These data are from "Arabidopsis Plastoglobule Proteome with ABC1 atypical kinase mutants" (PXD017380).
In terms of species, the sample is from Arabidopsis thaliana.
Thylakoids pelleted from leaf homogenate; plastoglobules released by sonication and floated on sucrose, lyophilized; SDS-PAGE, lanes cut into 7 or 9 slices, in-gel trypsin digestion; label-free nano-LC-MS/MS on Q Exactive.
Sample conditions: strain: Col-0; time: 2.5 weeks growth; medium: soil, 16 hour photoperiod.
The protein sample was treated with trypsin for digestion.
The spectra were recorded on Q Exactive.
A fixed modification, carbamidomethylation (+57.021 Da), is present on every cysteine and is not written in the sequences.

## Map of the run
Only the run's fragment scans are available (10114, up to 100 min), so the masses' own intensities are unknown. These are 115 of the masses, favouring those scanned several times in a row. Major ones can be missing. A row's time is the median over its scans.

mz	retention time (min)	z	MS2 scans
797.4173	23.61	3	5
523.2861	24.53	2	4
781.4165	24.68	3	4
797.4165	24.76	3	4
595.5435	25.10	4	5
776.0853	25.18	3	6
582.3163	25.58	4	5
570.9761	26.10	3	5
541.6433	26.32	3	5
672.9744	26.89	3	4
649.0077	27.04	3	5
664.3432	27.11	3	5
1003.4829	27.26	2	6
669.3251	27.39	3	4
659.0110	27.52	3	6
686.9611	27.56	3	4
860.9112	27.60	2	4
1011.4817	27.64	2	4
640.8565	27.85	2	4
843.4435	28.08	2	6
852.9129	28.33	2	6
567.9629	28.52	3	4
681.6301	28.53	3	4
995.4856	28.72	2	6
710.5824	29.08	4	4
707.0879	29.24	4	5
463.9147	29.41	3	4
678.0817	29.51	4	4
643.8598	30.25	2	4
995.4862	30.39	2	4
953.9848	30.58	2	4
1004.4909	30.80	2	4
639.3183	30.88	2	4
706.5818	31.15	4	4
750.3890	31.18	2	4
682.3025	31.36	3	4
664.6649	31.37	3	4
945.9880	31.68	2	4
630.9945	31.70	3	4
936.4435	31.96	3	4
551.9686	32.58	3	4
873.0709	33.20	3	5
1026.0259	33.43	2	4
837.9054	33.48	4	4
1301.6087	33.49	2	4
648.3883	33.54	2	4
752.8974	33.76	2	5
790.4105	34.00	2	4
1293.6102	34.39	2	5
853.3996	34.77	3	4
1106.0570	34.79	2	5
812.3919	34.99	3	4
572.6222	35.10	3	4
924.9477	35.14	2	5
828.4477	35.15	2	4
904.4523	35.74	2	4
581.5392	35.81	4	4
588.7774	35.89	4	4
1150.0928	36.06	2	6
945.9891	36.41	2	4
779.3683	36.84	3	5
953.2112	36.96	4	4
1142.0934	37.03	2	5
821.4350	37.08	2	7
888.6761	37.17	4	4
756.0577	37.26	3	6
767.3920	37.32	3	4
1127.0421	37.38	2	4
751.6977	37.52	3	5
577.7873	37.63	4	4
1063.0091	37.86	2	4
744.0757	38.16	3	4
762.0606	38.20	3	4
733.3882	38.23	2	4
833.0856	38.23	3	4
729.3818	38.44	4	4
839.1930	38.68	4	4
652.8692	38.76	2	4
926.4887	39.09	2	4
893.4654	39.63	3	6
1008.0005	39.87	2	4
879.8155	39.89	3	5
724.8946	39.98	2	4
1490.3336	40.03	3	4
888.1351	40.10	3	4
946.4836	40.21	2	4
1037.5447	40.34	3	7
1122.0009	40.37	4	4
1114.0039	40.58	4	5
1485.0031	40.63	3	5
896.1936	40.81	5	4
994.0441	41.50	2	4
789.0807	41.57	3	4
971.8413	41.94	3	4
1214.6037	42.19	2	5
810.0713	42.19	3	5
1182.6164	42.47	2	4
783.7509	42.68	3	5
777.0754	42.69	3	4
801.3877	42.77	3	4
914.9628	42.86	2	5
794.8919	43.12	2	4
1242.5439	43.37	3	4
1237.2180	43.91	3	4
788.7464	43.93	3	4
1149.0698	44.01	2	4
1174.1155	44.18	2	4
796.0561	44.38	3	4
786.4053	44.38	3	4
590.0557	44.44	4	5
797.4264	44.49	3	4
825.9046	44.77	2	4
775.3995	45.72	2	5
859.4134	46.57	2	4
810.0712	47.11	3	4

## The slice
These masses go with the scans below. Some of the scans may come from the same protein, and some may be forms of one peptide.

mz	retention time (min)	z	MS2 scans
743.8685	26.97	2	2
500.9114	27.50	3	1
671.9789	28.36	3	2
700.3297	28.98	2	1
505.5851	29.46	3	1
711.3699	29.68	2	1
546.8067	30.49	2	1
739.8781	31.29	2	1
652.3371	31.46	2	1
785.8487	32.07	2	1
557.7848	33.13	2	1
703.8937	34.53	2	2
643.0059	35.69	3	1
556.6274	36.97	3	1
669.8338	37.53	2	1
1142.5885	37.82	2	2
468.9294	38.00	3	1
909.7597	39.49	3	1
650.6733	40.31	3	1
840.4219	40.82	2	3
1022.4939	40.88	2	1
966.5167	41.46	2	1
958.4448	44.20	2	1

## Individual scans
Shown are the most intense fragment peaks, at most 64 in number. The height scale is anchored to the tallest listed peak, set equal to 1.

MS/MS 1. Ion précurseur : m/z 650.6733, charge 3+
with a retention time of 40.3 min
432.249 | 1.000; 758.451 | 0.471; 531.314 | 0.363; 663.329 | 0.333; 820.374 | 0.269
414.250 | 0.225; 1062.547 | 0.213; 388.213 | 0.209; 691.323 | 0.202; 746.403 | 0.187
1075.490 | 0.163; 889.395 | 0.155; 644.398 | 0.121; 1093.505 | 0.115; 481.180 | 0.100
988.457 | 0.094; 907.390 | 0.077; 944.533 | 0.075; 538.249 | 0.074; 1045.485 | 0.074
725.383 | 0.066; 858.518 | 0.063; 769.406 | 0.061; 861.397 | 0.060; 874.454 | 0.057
Peak labels: 432.249 -> y4+; 481.180 -> b4+; 531.314 -> y5+; 644.398 -> y6+; 663.329 -> a6+; 691.323 -> b6+; 758.451 -> y7+; 820.374 -> b7+; 889.395 -> b8-H2O+; 907.390 -> b8+; 944.533 -> y9+; 988.457 -> b9-H2O+; 1075.490 -> b10-H2O+; 1093.505 -> b10+
Assignment: DVIEPLESVSVNLVPTSK + an aluminium ion in place of three protons (+23.958 Da) (site open)
ID confidence: 90%
Protein: PsbP-like protein 1, chloroplastic (PPL1, P82538)

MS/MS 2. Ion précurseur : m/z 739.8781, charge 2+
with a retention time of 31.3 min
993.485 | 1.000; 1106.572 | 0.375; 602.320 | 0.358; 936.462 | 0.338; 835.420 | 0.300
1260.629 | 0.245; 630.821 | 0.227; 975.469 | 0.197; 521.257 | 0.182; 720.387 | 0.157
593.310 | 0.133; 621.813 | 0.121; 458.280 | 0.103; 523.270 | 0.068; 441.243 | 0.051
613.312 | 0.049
Peak labels: 593.310 -> y12-H2O++; 602.320 -> y12++; 621.813 -> y13-H2O++; 630.821 -> y13++; 720.387 -> y7+; 835.420 -> y8+; 936.462 -> y9+; 975.469 -> y10-H2O+; 993.485 -> y10+; 1106.572 -> y11+; 1260.629 -> y13+
Assignment: FAGPLGTN(+0.98)SISTNAK
ID confidence: 45%
Next best: FAGPLGTNSISTN(+0.98)AK, 45%
Protein: Probable plastid-lipid-associated protein 2, chloroplastic (PAP2, O49629)

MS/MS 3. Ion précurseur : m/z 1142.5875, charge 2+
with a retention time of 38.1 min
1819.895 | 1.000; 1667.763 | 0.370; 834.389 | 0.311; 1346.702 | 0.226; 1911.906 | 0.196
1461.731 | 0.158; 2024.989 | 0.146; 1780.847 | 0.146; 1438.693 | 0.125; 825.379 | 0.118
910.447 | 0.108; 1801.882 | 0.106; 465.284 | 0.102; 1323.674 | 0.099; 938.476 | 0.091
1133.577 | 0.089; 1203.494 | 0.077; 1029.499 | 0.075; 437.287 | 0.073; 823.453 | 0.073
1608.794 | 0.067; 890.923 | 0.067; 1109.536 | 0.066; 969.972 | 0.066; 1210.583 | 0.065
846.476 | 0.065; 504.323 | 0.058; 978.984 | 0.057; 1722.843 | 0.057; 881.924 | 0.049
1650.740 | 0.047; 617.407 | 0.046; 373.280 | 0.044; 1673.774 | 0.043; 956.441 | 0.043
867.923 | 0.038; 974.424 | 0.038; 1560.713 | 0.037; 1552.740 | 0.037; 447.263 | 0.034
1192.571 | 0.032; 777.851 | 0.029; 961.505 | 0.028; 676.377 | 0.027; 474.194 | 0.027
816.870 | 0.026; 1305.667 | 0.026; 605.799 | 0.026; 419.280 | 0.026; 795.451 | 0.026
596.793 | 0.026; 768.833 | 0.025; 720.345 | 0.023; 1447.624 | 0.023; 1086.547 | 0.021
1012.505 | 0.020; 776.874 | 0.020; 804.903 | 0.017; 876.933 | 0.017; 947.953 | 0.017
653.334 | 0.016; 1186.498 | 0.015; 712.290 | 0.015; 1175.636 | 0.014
Peak labels: nothing assigned
Assignment: not identified

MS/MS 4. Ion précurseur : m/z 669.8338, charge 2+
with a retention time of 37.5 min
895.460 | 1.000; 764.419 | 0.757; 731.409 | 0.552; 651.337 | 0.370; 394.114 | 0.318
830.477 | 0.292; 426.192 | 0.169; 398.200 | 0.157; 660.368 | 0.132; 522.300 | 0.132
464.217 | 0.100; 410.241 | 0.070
Peak labels: 426.192 -> b4-H2O+; 522.300 -> y4+; 651.337 -> y5+; 764.419 -> y6+; 895.460 -> y7+
Assignment: ESNLMLEEFVK
ID confidence: 90%
Protein: Sirohydrochlorin ferrochelatase, chloroplastic (SIRB, Q84JH7)

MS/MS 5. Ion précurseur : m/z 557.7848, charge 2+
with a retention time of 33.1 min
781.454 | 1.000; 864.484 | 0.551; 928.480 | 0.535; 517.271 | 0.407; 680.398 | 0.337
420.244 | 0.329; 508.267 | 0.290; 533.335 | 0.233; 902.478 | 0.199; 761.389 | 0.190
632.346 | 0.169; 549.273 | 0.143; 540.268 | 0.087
Peak labels: 420.244 -> y4+; 533.335 -> y5+; 549.273 -> parent-NH3++; 680.398 -> y6+; 781.454 -> y7+; 864.484 -> y8-CH4SO+; 928.480 -> y8+
Assignment: WM(+15.99)TFISSVK
ID confidence: 99%
Protein: Coenzyme Q-binding protein COQ10 START domain-containing protein (At4g01883, A0A5S9XPB8)

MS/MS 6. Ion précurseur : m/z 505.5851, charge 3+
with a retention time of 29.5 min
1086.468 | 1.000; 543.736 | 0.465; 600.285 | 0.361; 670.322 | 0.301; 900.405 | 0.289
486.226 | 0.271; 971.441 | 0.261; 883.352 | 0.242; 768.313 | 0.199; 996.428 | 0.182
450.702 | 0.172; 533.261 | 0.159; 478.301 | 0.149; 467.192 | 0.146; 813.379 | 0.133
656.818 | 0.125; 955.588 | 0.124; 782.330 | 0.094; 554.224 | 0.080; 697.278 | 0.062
Peak labels: 450.702 -> y8++; 467.192 -> int(HDVD); 486.226 -> y9++; 533.261 -> y5+; 543.736 -> y10++; 600.285 -> y11++; 656.818 -> y12++; 670.322 -> y6+; 813.379 -> y7+; 900.405 -> y8+; 971.441 -> y9+; 1086.468 -> y10+
Assignment: TTLIDASE(+14.02)HDVDGK
ID confidence: 85%
Protein: PsbP-like protein 1, chloroplastic (PPL1, P82538)

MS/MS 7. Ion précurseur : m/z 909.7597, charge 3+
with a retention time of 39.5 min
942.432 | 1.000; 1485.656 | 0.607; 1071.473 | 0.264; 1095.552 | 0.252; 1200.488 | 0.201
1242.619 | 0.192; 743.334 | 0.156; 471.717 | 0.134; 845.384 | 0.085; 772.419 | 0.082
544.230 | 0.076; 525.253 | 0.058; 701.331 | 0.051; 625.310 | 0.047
Peak labels: 471.717 -> y8++; 525.253 -> b6+; 544.230 -> int(PSTEE); 701.331 -> y5+; 743.334 -> y13++; 845.384 -> y7+; 942.432 -> y8+; 1071.473 -> y9+; 1095.552 -> b12+; 1242.619 -> b13+; 1485.656 -> y13+
Assignment: GPPAAMVTGLEAFPSTEEPGSSFEYR
ID confidence: 90%
Protein: acylphosphatase (At5g03370, A0A654FXY8)

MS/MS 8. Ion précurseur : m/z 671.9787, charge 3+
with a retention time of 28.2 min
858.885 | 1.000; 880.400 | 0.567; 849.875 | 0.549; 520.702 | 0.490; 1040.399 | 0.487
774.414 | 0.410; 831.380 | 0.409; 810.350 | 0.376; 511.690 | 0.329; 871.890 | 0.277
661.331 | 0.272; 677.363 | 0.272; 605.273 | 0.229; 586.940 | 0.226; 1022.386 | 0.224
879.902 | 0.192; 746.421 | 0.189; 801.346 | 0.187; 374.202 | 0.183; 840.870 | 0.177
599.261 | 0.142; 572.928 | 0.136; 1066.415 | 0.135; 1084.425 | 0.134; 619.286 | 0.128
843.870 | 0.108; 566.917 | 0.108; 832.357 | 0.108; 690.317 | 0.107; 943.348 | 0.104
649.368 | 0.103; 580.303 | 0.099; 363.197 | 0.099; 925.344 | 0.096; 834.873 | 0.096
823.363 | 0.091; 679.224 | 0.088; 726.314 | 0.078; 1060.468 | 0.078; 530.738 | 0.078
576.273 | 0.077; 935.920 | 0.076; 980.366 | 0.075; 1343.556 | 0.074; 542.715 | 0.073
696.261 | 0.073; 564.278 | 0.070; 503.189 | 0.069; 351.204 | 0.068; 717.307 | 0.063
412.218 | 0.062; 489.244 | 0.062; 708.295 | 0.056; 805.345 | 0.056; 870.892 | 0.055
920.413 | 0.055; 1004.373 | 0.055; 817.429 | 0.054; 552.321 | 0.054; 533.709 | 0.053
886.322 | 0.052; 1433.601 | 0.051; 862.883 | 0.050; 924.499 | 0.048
Peak labels: 351.204 -> b4+; 489.244 -> y4+; 533.709 -> y10-H2O++; 542.715 -> y10++; 576.273 -> y5+; 599.261 -> y11++; 690.317 -> y6+; 817.429 -> b10+; 823.363 -> y17-H2O++; 832.357 -> y17++; 871.890 -> y18-H2O++; 920.413 -> y19-H2O++; 1066.415 -> y10-H2O+; 1084.425 -> y10+
Assignment: VGPPPAPSGGLPGTDNSDQAR with an aluminium ion in place of three protons (+23.958 Da) (unlocalised)
ID confidence: 40%
Protein: 16 kDa subunit of oxygen evolving system of photosystem II (At4g21280, A0A178UY46), if the peptide is right

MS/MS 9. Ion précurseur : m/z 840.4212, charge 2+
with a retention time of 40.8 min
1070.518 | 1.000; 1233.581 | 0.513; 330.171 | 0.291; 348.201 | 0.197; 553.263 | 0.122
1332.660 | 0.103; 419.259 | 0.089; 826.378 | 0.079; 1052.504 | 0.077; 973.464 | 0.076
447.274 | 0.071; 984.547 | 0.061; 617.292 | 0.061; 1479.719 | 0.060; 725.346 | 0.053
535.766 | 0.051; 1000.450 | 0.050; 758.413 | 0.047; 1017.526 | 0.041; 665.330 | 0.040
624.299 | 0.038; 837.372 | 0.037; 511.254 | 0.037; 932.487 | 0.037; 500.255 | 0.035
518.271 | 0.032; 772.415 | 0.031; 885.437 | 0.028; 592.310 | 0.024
Peak labels: 511.254 -> int(TFVY); 535.766 -> y10++; 553.263 -> y5+; 592.310 -> b5-H2O+; 617.292 -> y11++; 624.299 -> y6+; 665.330 -> int(PFTTAF); 725.346 -> y7+; 973.464 -> y9+; 1052.504 -> y10-H2O+; 1070.518 -> y10+; 1233.581 -> y11+; 1332.660 -> y12+; 1479.719 -> y13+
Assignment: VTFVYPFTTAFGDSK
ID confidence: 99%
Protein: Thylakoid lumenal 17.9 kDa protein, chloroplastic (At4g24930, Q9SW33)

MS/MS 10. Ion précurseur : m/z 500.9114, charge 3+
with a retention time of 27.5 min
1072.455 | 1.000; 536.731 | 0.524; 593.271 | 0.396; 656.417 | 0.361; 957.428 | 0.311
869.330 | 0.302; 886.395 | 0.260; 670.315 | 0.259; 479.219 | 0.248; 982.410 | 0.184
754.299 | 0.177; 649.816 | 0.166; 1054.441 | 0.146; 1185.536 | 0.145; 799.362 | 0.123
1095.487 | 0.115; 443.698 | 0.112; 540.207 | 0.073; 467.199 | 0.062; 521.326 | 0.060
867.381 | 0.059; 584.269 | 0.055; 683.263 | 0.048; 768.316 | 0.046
Against scan 6, this peptide measures about 14.02 Da lighter. The peaks in common include scan 6's y6+. Moved by the same mass, divided by the ion's charge: that scan's y7+ to 799.362, y8+ to 886.395, y8++ to 443.698, y9+ to 957.428, y9++ to 479.219.
Peak labels: 443.698 -> y8++; 479.219 -> y9++; 536.731 -> y10++; 584.269 -> y11-H2O++; 593.271 -> y11++; 649.816 -> y12++; 670.315 -> y6+; 799.362 -> y7+; 886.395 -> y8+; 957.428 -> y9+; 1054.441 -> y10-H2O+; 1072.455 -> y10+; 1185.536 -> y11+
Assignment: TTLIDASEHDVDGK
ID confidence: 99%
Protein: PsbP-like protein 1, chloroplastic (PPL1, P82538)

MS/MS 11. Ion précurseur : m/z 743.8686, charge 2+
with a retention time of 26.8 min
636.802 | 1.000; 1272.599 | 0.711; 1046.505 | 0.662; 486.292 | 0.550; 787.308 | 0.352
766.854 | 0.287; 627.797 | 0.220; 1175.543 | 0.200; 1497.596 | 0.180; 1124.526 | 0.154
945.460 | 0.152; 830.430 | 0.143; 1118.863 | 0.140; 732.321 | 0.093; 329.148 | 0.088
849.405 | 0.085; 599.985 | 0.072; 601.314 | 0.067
Peak labels: 486.292 -> y4+; 601.314 -> y5+; 627.797 -> y11-H2O++; 636.802 -> y11++; 830.430 -> y7+; 945.460 -> y8+; 1046.505 -> y9+; 1175.543 -> y10+; 1272.599 -> y11+
Assignment: TIPETDTQDPIEK
ID confidence: 99%
Protein: Thylakoid lumenal 17.9 kDa protein, chloroplastic (At4g24930, Q9SW33)

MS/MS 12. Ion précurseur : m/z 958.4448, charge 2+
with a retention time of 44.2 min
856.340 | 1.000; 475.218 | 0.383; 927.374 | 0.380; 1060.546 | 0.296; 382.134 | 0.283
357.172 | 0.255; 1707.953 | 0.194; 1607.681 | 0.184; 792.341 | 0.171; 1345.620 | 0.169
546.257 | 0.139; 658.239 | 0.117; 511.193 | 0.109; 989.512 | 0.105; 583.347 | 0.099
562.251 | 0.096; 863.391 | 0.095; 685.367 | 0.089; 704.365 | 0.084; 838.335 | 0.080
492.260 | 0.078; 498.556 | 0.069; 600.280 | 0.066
Peak labels: 382.134 -> y3+; 475.218 -> int(PTFE); 562.251 -> int(PTFES); 583.347 -> b5+; 658.239 -> y5+; 792.341 -> y7-CH4SO+; 838.335 -> y7-H2O+; 856.340 -> y7+; 927.374 -> y8+; 989.512 -> b8+; 1060.546 -> b9+
Assignment: LIDQLGWYAPTFESM(+15.99)E
ID confidence: 90%
Protein: Thylakoid lumenal 17.9 kDa protein, chloroplastic (At4g24930, Q9SW33)

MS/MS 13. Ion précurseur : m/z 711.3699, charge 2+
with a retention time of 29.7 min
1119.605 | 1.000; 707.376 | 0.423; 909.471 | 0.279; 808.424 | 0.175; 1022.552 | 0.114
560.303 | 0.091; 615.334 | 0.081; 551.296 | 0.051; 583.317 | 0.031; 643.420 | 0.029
Peak labels: 551.296 -> y10-H2O++; 560.303 -> y10++; 615.334 -> y11-H2O++; 707.376 -> y6+; 808.424 -> y7+; 909.471 -> y8+; 1022.552 -> y9+; 1119.605 -> y10+
Assignment: SSQPLTTPFTQSK
ID confidence: 90%
Protein: Thylakoid lumenal 17.9 kDa protein, chloroplastic (At4g24930, Q9SW33)

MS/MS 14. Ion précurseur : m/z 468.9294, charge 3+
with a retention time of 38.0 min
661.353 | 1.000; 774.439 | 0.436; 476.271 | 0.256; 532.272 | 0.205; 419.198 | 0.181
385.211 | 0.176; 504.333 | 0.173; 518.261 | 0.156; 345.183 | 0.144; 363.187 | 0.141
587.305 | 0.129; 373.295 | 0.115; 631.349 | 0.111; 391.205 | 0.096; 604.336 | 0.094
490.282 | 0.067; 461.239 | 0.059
Peak labels: 345.183 -> y3-H2O+; 363.187 -> y3+; 385.211 -> b4+; 476.271 -> y4+; 532.272 -> b5+; 587.305 -> y5-NH3+; 604.336 -> y5+; 631.349 -> b6+; 661.353 -> y6+; 774.439 -> y7+
Assignment: IEAAFVLGQLESK
ID confidence: 99%
Protein: Uncharacterized protein (AXX17_At3g56830, A0A178VJL9)

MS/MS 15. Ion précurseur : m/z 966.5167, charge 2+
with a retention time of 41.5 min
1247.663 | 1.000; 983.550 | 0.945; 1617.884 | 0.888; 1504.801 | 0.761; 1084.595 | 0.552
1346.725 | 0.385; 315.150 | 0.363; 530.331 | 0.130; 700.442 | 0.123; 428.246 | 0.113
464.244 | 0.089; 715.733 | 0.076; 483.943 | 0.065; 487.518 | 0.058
Peak labels: 315.150 -> b2+; 530.331 -> y5+; 700.442 -> y7+; 983.550 -> y10+; 1084.595 -> y11+; 1247.663 -> y12+; 1346.725 -> y13+; 1504.801 -> y15+; 1617.884 -> y16+
Assignment: WQIGTVYTPADAVAQALK
ID confidence: 90%
Protein: Initiation factor 4F subunit (DUF1350) (T18D12_110, Q9M236)

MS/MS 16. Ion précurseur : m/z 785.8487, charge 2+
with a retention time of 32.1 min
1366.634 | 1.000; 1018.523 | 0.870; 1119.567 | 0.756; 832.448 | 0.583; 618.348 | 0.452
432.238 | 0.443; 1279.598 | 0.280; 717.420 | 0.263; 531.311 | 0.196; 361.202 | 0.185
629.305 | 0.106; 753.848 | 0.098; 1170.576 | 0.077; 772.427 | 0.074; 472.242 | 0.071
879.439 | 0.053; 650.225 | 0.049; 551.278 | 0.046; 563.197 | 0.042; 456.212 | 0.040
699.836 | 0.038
Peak labels: 361.202 -> y3+; 432.238 -> y4+; 531.311 -> y5+; 551.278 -> y10-H2O++; 618.348 -> y6+; 717.420 -> y7+; 753.848 -> parent-CH4SO++; 832.448 -> y8+; 1018.523 -> y9+; 1119.567 -> y10+; 1279.598 -> y11+; 1366.634 -> y12+
Assignment: GM(+15.99)SCTWDVSVAVDK
ID confidence: 99%
Protein: (S)-ureidoglycine aminohydrolase cupin domain-containing protein (AN1_LOCUS17616, A0A654FMZ3)

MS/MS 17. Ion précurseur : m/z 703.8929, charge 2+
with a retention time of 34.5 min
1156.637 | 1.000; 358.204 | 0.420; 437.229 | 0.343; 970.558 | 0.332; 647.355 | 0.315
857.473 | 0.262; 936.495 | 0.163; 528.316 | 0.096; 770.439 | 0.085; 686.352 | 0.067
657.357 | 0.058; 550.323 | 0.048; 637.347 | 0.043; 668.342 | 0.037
Peak labels: 358.204 -> y3+; 437.229 -> b3+; 528.316 -> y5+; 637.347 -> b5+; 647.355 -> y11++; 657.357 -> y6+; 770.439 -> y7+; 857.473 -> y8+; 936.495 -> b8+; 970.558 -> y9+; 1156.637 -> y10+
Assignment: IHWISLEGLPNK
ID confidence: 99%
Protein: Coenzyme Q-binding protein COQ10 START domain-containing protein (At4g01883, A0A5S9XPB8)

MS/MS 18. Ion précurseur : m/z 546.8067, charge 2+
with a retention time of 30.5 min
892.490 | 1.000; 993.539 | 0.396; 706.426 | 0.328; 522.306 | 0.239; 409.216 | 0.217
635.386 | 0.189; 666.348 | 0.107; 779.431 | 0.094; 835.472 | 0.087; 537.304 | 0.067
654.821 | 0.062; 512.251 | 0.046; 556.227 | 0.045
Peak labels: 409.216 -> y3+; 522.306 -> y4+; 635.386 -> y5+; 706.426 -> y6+; 835.472 -> y7+; 892.490 -> y8+; 993.539 -> y9+
Assignment: VTGEALIAYR
ID confidence: 99%
Protein: hypothetical protein (At3g62810, A0A384KE42)

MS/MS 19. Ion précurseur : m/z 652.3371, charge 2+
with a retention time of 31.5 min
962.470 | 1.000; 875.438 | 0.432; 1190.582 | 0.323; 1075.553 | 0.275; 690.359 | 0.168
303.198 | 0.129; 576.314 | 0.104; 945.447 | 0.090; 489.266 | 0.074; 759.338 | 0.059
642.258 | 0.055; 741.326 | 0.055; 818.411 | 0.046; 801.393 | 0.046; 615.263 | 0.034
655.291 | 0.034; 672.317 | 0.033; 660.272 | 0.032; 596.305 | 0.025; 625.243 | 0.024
Peak labels: 576.314 -> y5+; 596.305 -> b6-H2O+; 690.359 -> y6+; 801.393 -> y7-NH3+; 818.411 -> y7+; 875.438 -> y8+; 945.447 -> y9-NH3+; 962.470 -> y9+; 1075.553 -> y10+; 1190.582 -> y11+
Assignment: IDISGQNSWVGK
ID confidence: 99%
Protein: Triosephosphate isomerase, chloroplastic (TIM, Q9SKP6)

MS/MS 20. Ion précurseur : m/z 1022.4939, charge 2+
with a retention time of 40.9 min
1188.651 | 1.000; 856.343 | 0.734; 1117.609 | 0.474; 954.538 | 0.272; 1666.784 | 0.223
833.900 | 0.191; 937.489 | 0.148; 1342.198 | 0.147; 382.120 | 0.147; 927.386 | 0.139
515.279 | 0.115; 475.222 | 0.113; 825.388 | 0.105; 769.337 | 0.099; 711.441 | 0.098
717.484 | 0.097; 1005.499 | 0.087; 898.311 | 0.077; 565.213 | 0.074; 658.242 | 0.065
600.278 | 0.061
Compared with scan 12, the neutral mass is about 128.10 Da heavier. Shared peaks include that scan's y5+, y7+ and y8+. Moved by the same mass: scan 12's b5+ to 711.441 (b6+ here), b8+ to 1117.609 (b9+ here), b9+ to 1188.651 (b10+ here).
Peak labels: 475.222 -> int(PTFE); 658.242 -> y5+; 711.441 -> b6+; 856.343 -> y7+; 927.386 -> y8+; 954.538 -> b8+; 1117.609 -> b9+; 1188.651 -> b10+
Assignment: KLIDQLGWYAPTFESM(+15.99)E
ID confidence: 90%
Protein: Thylakoid lumenal 17.9 kDa protein, chloroplastic (At4g24930, Q9SW33)

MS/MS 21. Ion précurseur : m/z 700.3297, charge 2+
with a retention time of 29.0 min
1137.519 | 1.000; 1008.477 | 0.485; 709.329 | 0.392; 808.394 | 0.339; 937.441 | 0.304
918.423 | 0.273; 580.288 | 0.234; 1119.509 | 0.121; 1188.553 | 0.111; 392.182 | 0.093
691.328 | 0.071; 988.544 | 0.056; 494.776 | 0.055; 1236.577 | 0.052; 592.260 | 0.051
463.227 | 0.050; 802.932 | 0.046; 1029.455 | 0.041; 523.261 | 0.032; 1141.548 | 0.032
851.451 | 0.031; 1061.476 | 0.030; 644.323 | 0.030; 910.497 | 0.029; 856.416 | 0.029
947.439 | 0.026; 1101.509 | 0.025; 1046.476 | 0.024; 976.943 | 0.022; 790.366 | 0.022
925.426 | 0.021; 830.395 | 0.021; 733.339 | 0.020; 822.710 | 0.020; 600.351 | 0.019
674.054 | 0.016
Peak labels: 392.182 -> b3+; 463.227 -> b4+; 523.261 -> y5+; 580.288 -> y6+; 592.260 -> b5+; 691.328 -> b6+; 709.329 -> y7+; 808.394 -> y8+; 937.441 -> y9+; 1008.477 -> y10+; 1119.509 -> y11-H2O+; 1137.519 -> y11+; 1236.577 -> y12+
Assignment: YVEAEVEGGGFSR
ID confidence: 99%
Protein: Thylakoid lumenal 17.9 kDa protein, chloroplastic (At4g24930, Q9SW33)

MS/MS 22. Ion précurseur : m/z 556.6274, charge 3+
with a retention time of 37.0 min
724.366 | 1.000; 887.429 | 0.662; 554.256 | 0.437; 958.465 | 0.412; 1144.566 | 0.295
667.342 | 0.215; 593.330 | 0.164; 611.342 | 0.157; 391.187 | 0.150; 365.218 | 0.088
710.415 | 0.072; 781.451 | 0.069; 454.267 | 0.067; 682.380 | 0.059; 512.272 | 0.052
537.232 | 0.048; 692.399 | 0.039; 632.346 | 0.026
Peak labels: 454.267 -> int(PVSVA); 537.232 -> y4-NH3+; 554.256 -> y4+; 593.330 -> b6-H2O+; 611.342 -> b6+; 667.342 -> y5+; 692.399 -> b7-H2O+; 710.415 -> b7+; 724.366 -> y6+; 781.451 -> b8+; 887.429 -> y7+; 958.465 -> y8+; 1144.566 -> y10+
Assignment: VEVPVSVAYGLYSER
ID confidence: 99%
Protein: Coenzyme Q-binding protein COQ10 START domain-containing protein (At4g01883, A0A5S9XPB8)

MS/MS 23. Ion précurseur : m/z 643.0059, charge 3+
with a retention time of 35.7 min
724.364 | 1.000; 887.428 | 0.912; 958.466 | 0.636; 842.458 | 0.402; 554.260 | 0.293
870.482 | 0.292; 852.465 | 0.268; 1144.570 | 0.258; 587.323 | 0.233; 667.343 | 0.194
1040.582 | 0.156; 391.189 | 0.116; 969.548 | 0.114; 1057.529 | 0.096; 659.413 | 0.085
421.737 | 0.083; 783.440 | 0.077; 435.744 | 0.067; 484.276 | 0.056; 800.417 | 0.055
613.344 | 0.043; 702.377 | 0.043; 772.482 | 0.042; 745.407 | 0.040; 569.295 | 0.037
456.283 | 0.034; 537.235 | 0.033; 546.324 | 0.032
Relative to scan 22, this peptide measures about 259.14 Da heavier. The peaks in common include scan 22's y4+, y5+, y6+, y7+, y8+ and y10+. Moved by the same mass: that scan's b6+ to 870.482 (b8+ here), b7+ to 969.548 (b9+ here), b8+ to 1040.582 (b10+ here).
Peak labels: 391.189 -> y3+; 435.744 -> b8++; 456.283 -> int(KVEV); 537.235 -> y4-NH3+; 554.260 -> y4+; 587.323 -> b5+; 667.343 -> y5+; 724.364 -> y6+; 783.440 -> b7+; 852.465 -> b8-H2O+; 870.482 -> b8+; 887.428 -> y7+; 958.466 -> y8+; 969.548 -> b9+; 1040.582 -> b10+; 1057.529 -> y9+; 1144.570 -> y10+
Assignment: MKVEVPVSVAYGLYSER
ID confidence: 99%
Protein: Coenzyme Q-binding protein COQ10 START domain-containing protein (At4g01883, A0A5S9XPB8)

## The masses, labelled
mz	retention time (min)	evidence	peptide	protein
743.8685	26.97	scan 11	TIPETDTQDPIEK	At4g24930
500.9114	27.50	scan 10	TTLIDASEHDVDGK	PPL1
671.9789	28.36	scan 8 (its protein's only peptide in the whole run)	VGPPPAPSGGLPGTDNSDQAR, carrying an aluminium ion in place of three protons (+23.958 Da) at an undetermined site (only a guess)	16 kDa subunit of oxygen evolving system of photosystem II (A0A178UY46), if the peptide is right (rests on one peptide)
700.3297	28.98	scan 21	YVEAEVEGGGFSR	At4g24930
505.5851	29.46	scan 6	TTLIDASE(+14.02)HDVDGK	PPL1
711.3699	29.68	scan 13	SSQPLTTPFTQSK	At4g24930
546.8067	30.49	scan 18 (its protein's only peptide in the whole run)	VTGEALIAYR	hypothetical protein (A0A384KE42) (rests on one peptide)
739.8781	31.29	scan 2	FAGPLGTN(+0.98)SISTNAK (site uncertain)	PAP2
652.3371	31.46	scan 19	IDISGQNSWVGK	TIM
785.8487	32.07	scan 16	GM(+15.99)SCTWDVSVAVDK	(S)-ureidoglycine aminohydrolase cupin domain-containing protein (A0A654FMZ3)
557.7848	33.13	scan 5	WM(+15.99)TFISSVK	Coenzyme Q-binding protein COQ10 START domain-containing protein (A0A5S9XPB8)
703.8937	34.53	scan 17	IHWISLEGLPNK	Coenzyme Q-binding protein COQ10 START domain-containing protein (A0A5S9XPB8)
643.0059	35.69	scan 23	MKVEVPVSVAYGLYSER	Coenzyme Q-binding protein COQ10 START domain-containing protein (A0A5S9XPB8)
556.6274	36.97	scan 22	VEVPVSVAYGLYSER	Coenzyme Q-binding protein COQ10 START domain-containing protein (A0A5S9XPB8)
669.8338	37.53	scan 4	ESNLMLEEFVK	SIRB
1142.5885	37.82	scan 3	unlabelled	-
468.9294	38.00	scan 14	IEAAFVLGQLESK	Uncharacterized protein (A0A178VJL9)
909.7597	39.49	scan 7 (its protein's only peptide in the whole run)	GPPAAMVTGLEAFPSTEEPGSSFEYR	acylphosphatase (A0A654FXY8) (rests on one peptide)
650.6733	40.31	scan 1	DVIEPLESVSVNLVPTSK + an aluminium ion in place of three protons (+23.958 Da) (site open)	PPL1
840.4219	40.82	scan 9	VTFVYPFTTAFGDSK	At4g24930
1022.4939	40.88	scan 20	KLIDQLGWYAPTFESM(+15.99)E	At4g24930
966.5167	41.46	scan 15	WQIGTVYTPADAVAQALK	Initiation factor 4F subunit (DUF1350) (Q9M236)
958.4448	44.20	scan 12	LIDQLGWYAPTFESM(+15.99)E	At4g24930

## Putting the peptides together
- Scans 1, 6 and 10: 2 peptides of PsbP-like protein 1, chloroplastic (PPL1, P82538). These scans cover residues 113-130 and 158-171 of its 230 residues.
- Scans 5, 17, 22 and 23: 4 peptides of Coenzyme Q-binding protein COQ10 START domain-containing protein (At4g01883, A0A5S9XPB8). These scans cover residues 85-101, 107-115 and 154-165 of its 224 residues.
- Scans 9, 11, 12, 13, 20 and 21: 6 peptides of Thylakoid lumenal 17.9 kDa protein, chloroplastic (At4g24930, Q9SW33). These scans cover residues 69-81, 117-129, 154-166, 187-201 and 209-225 of its 225 residues.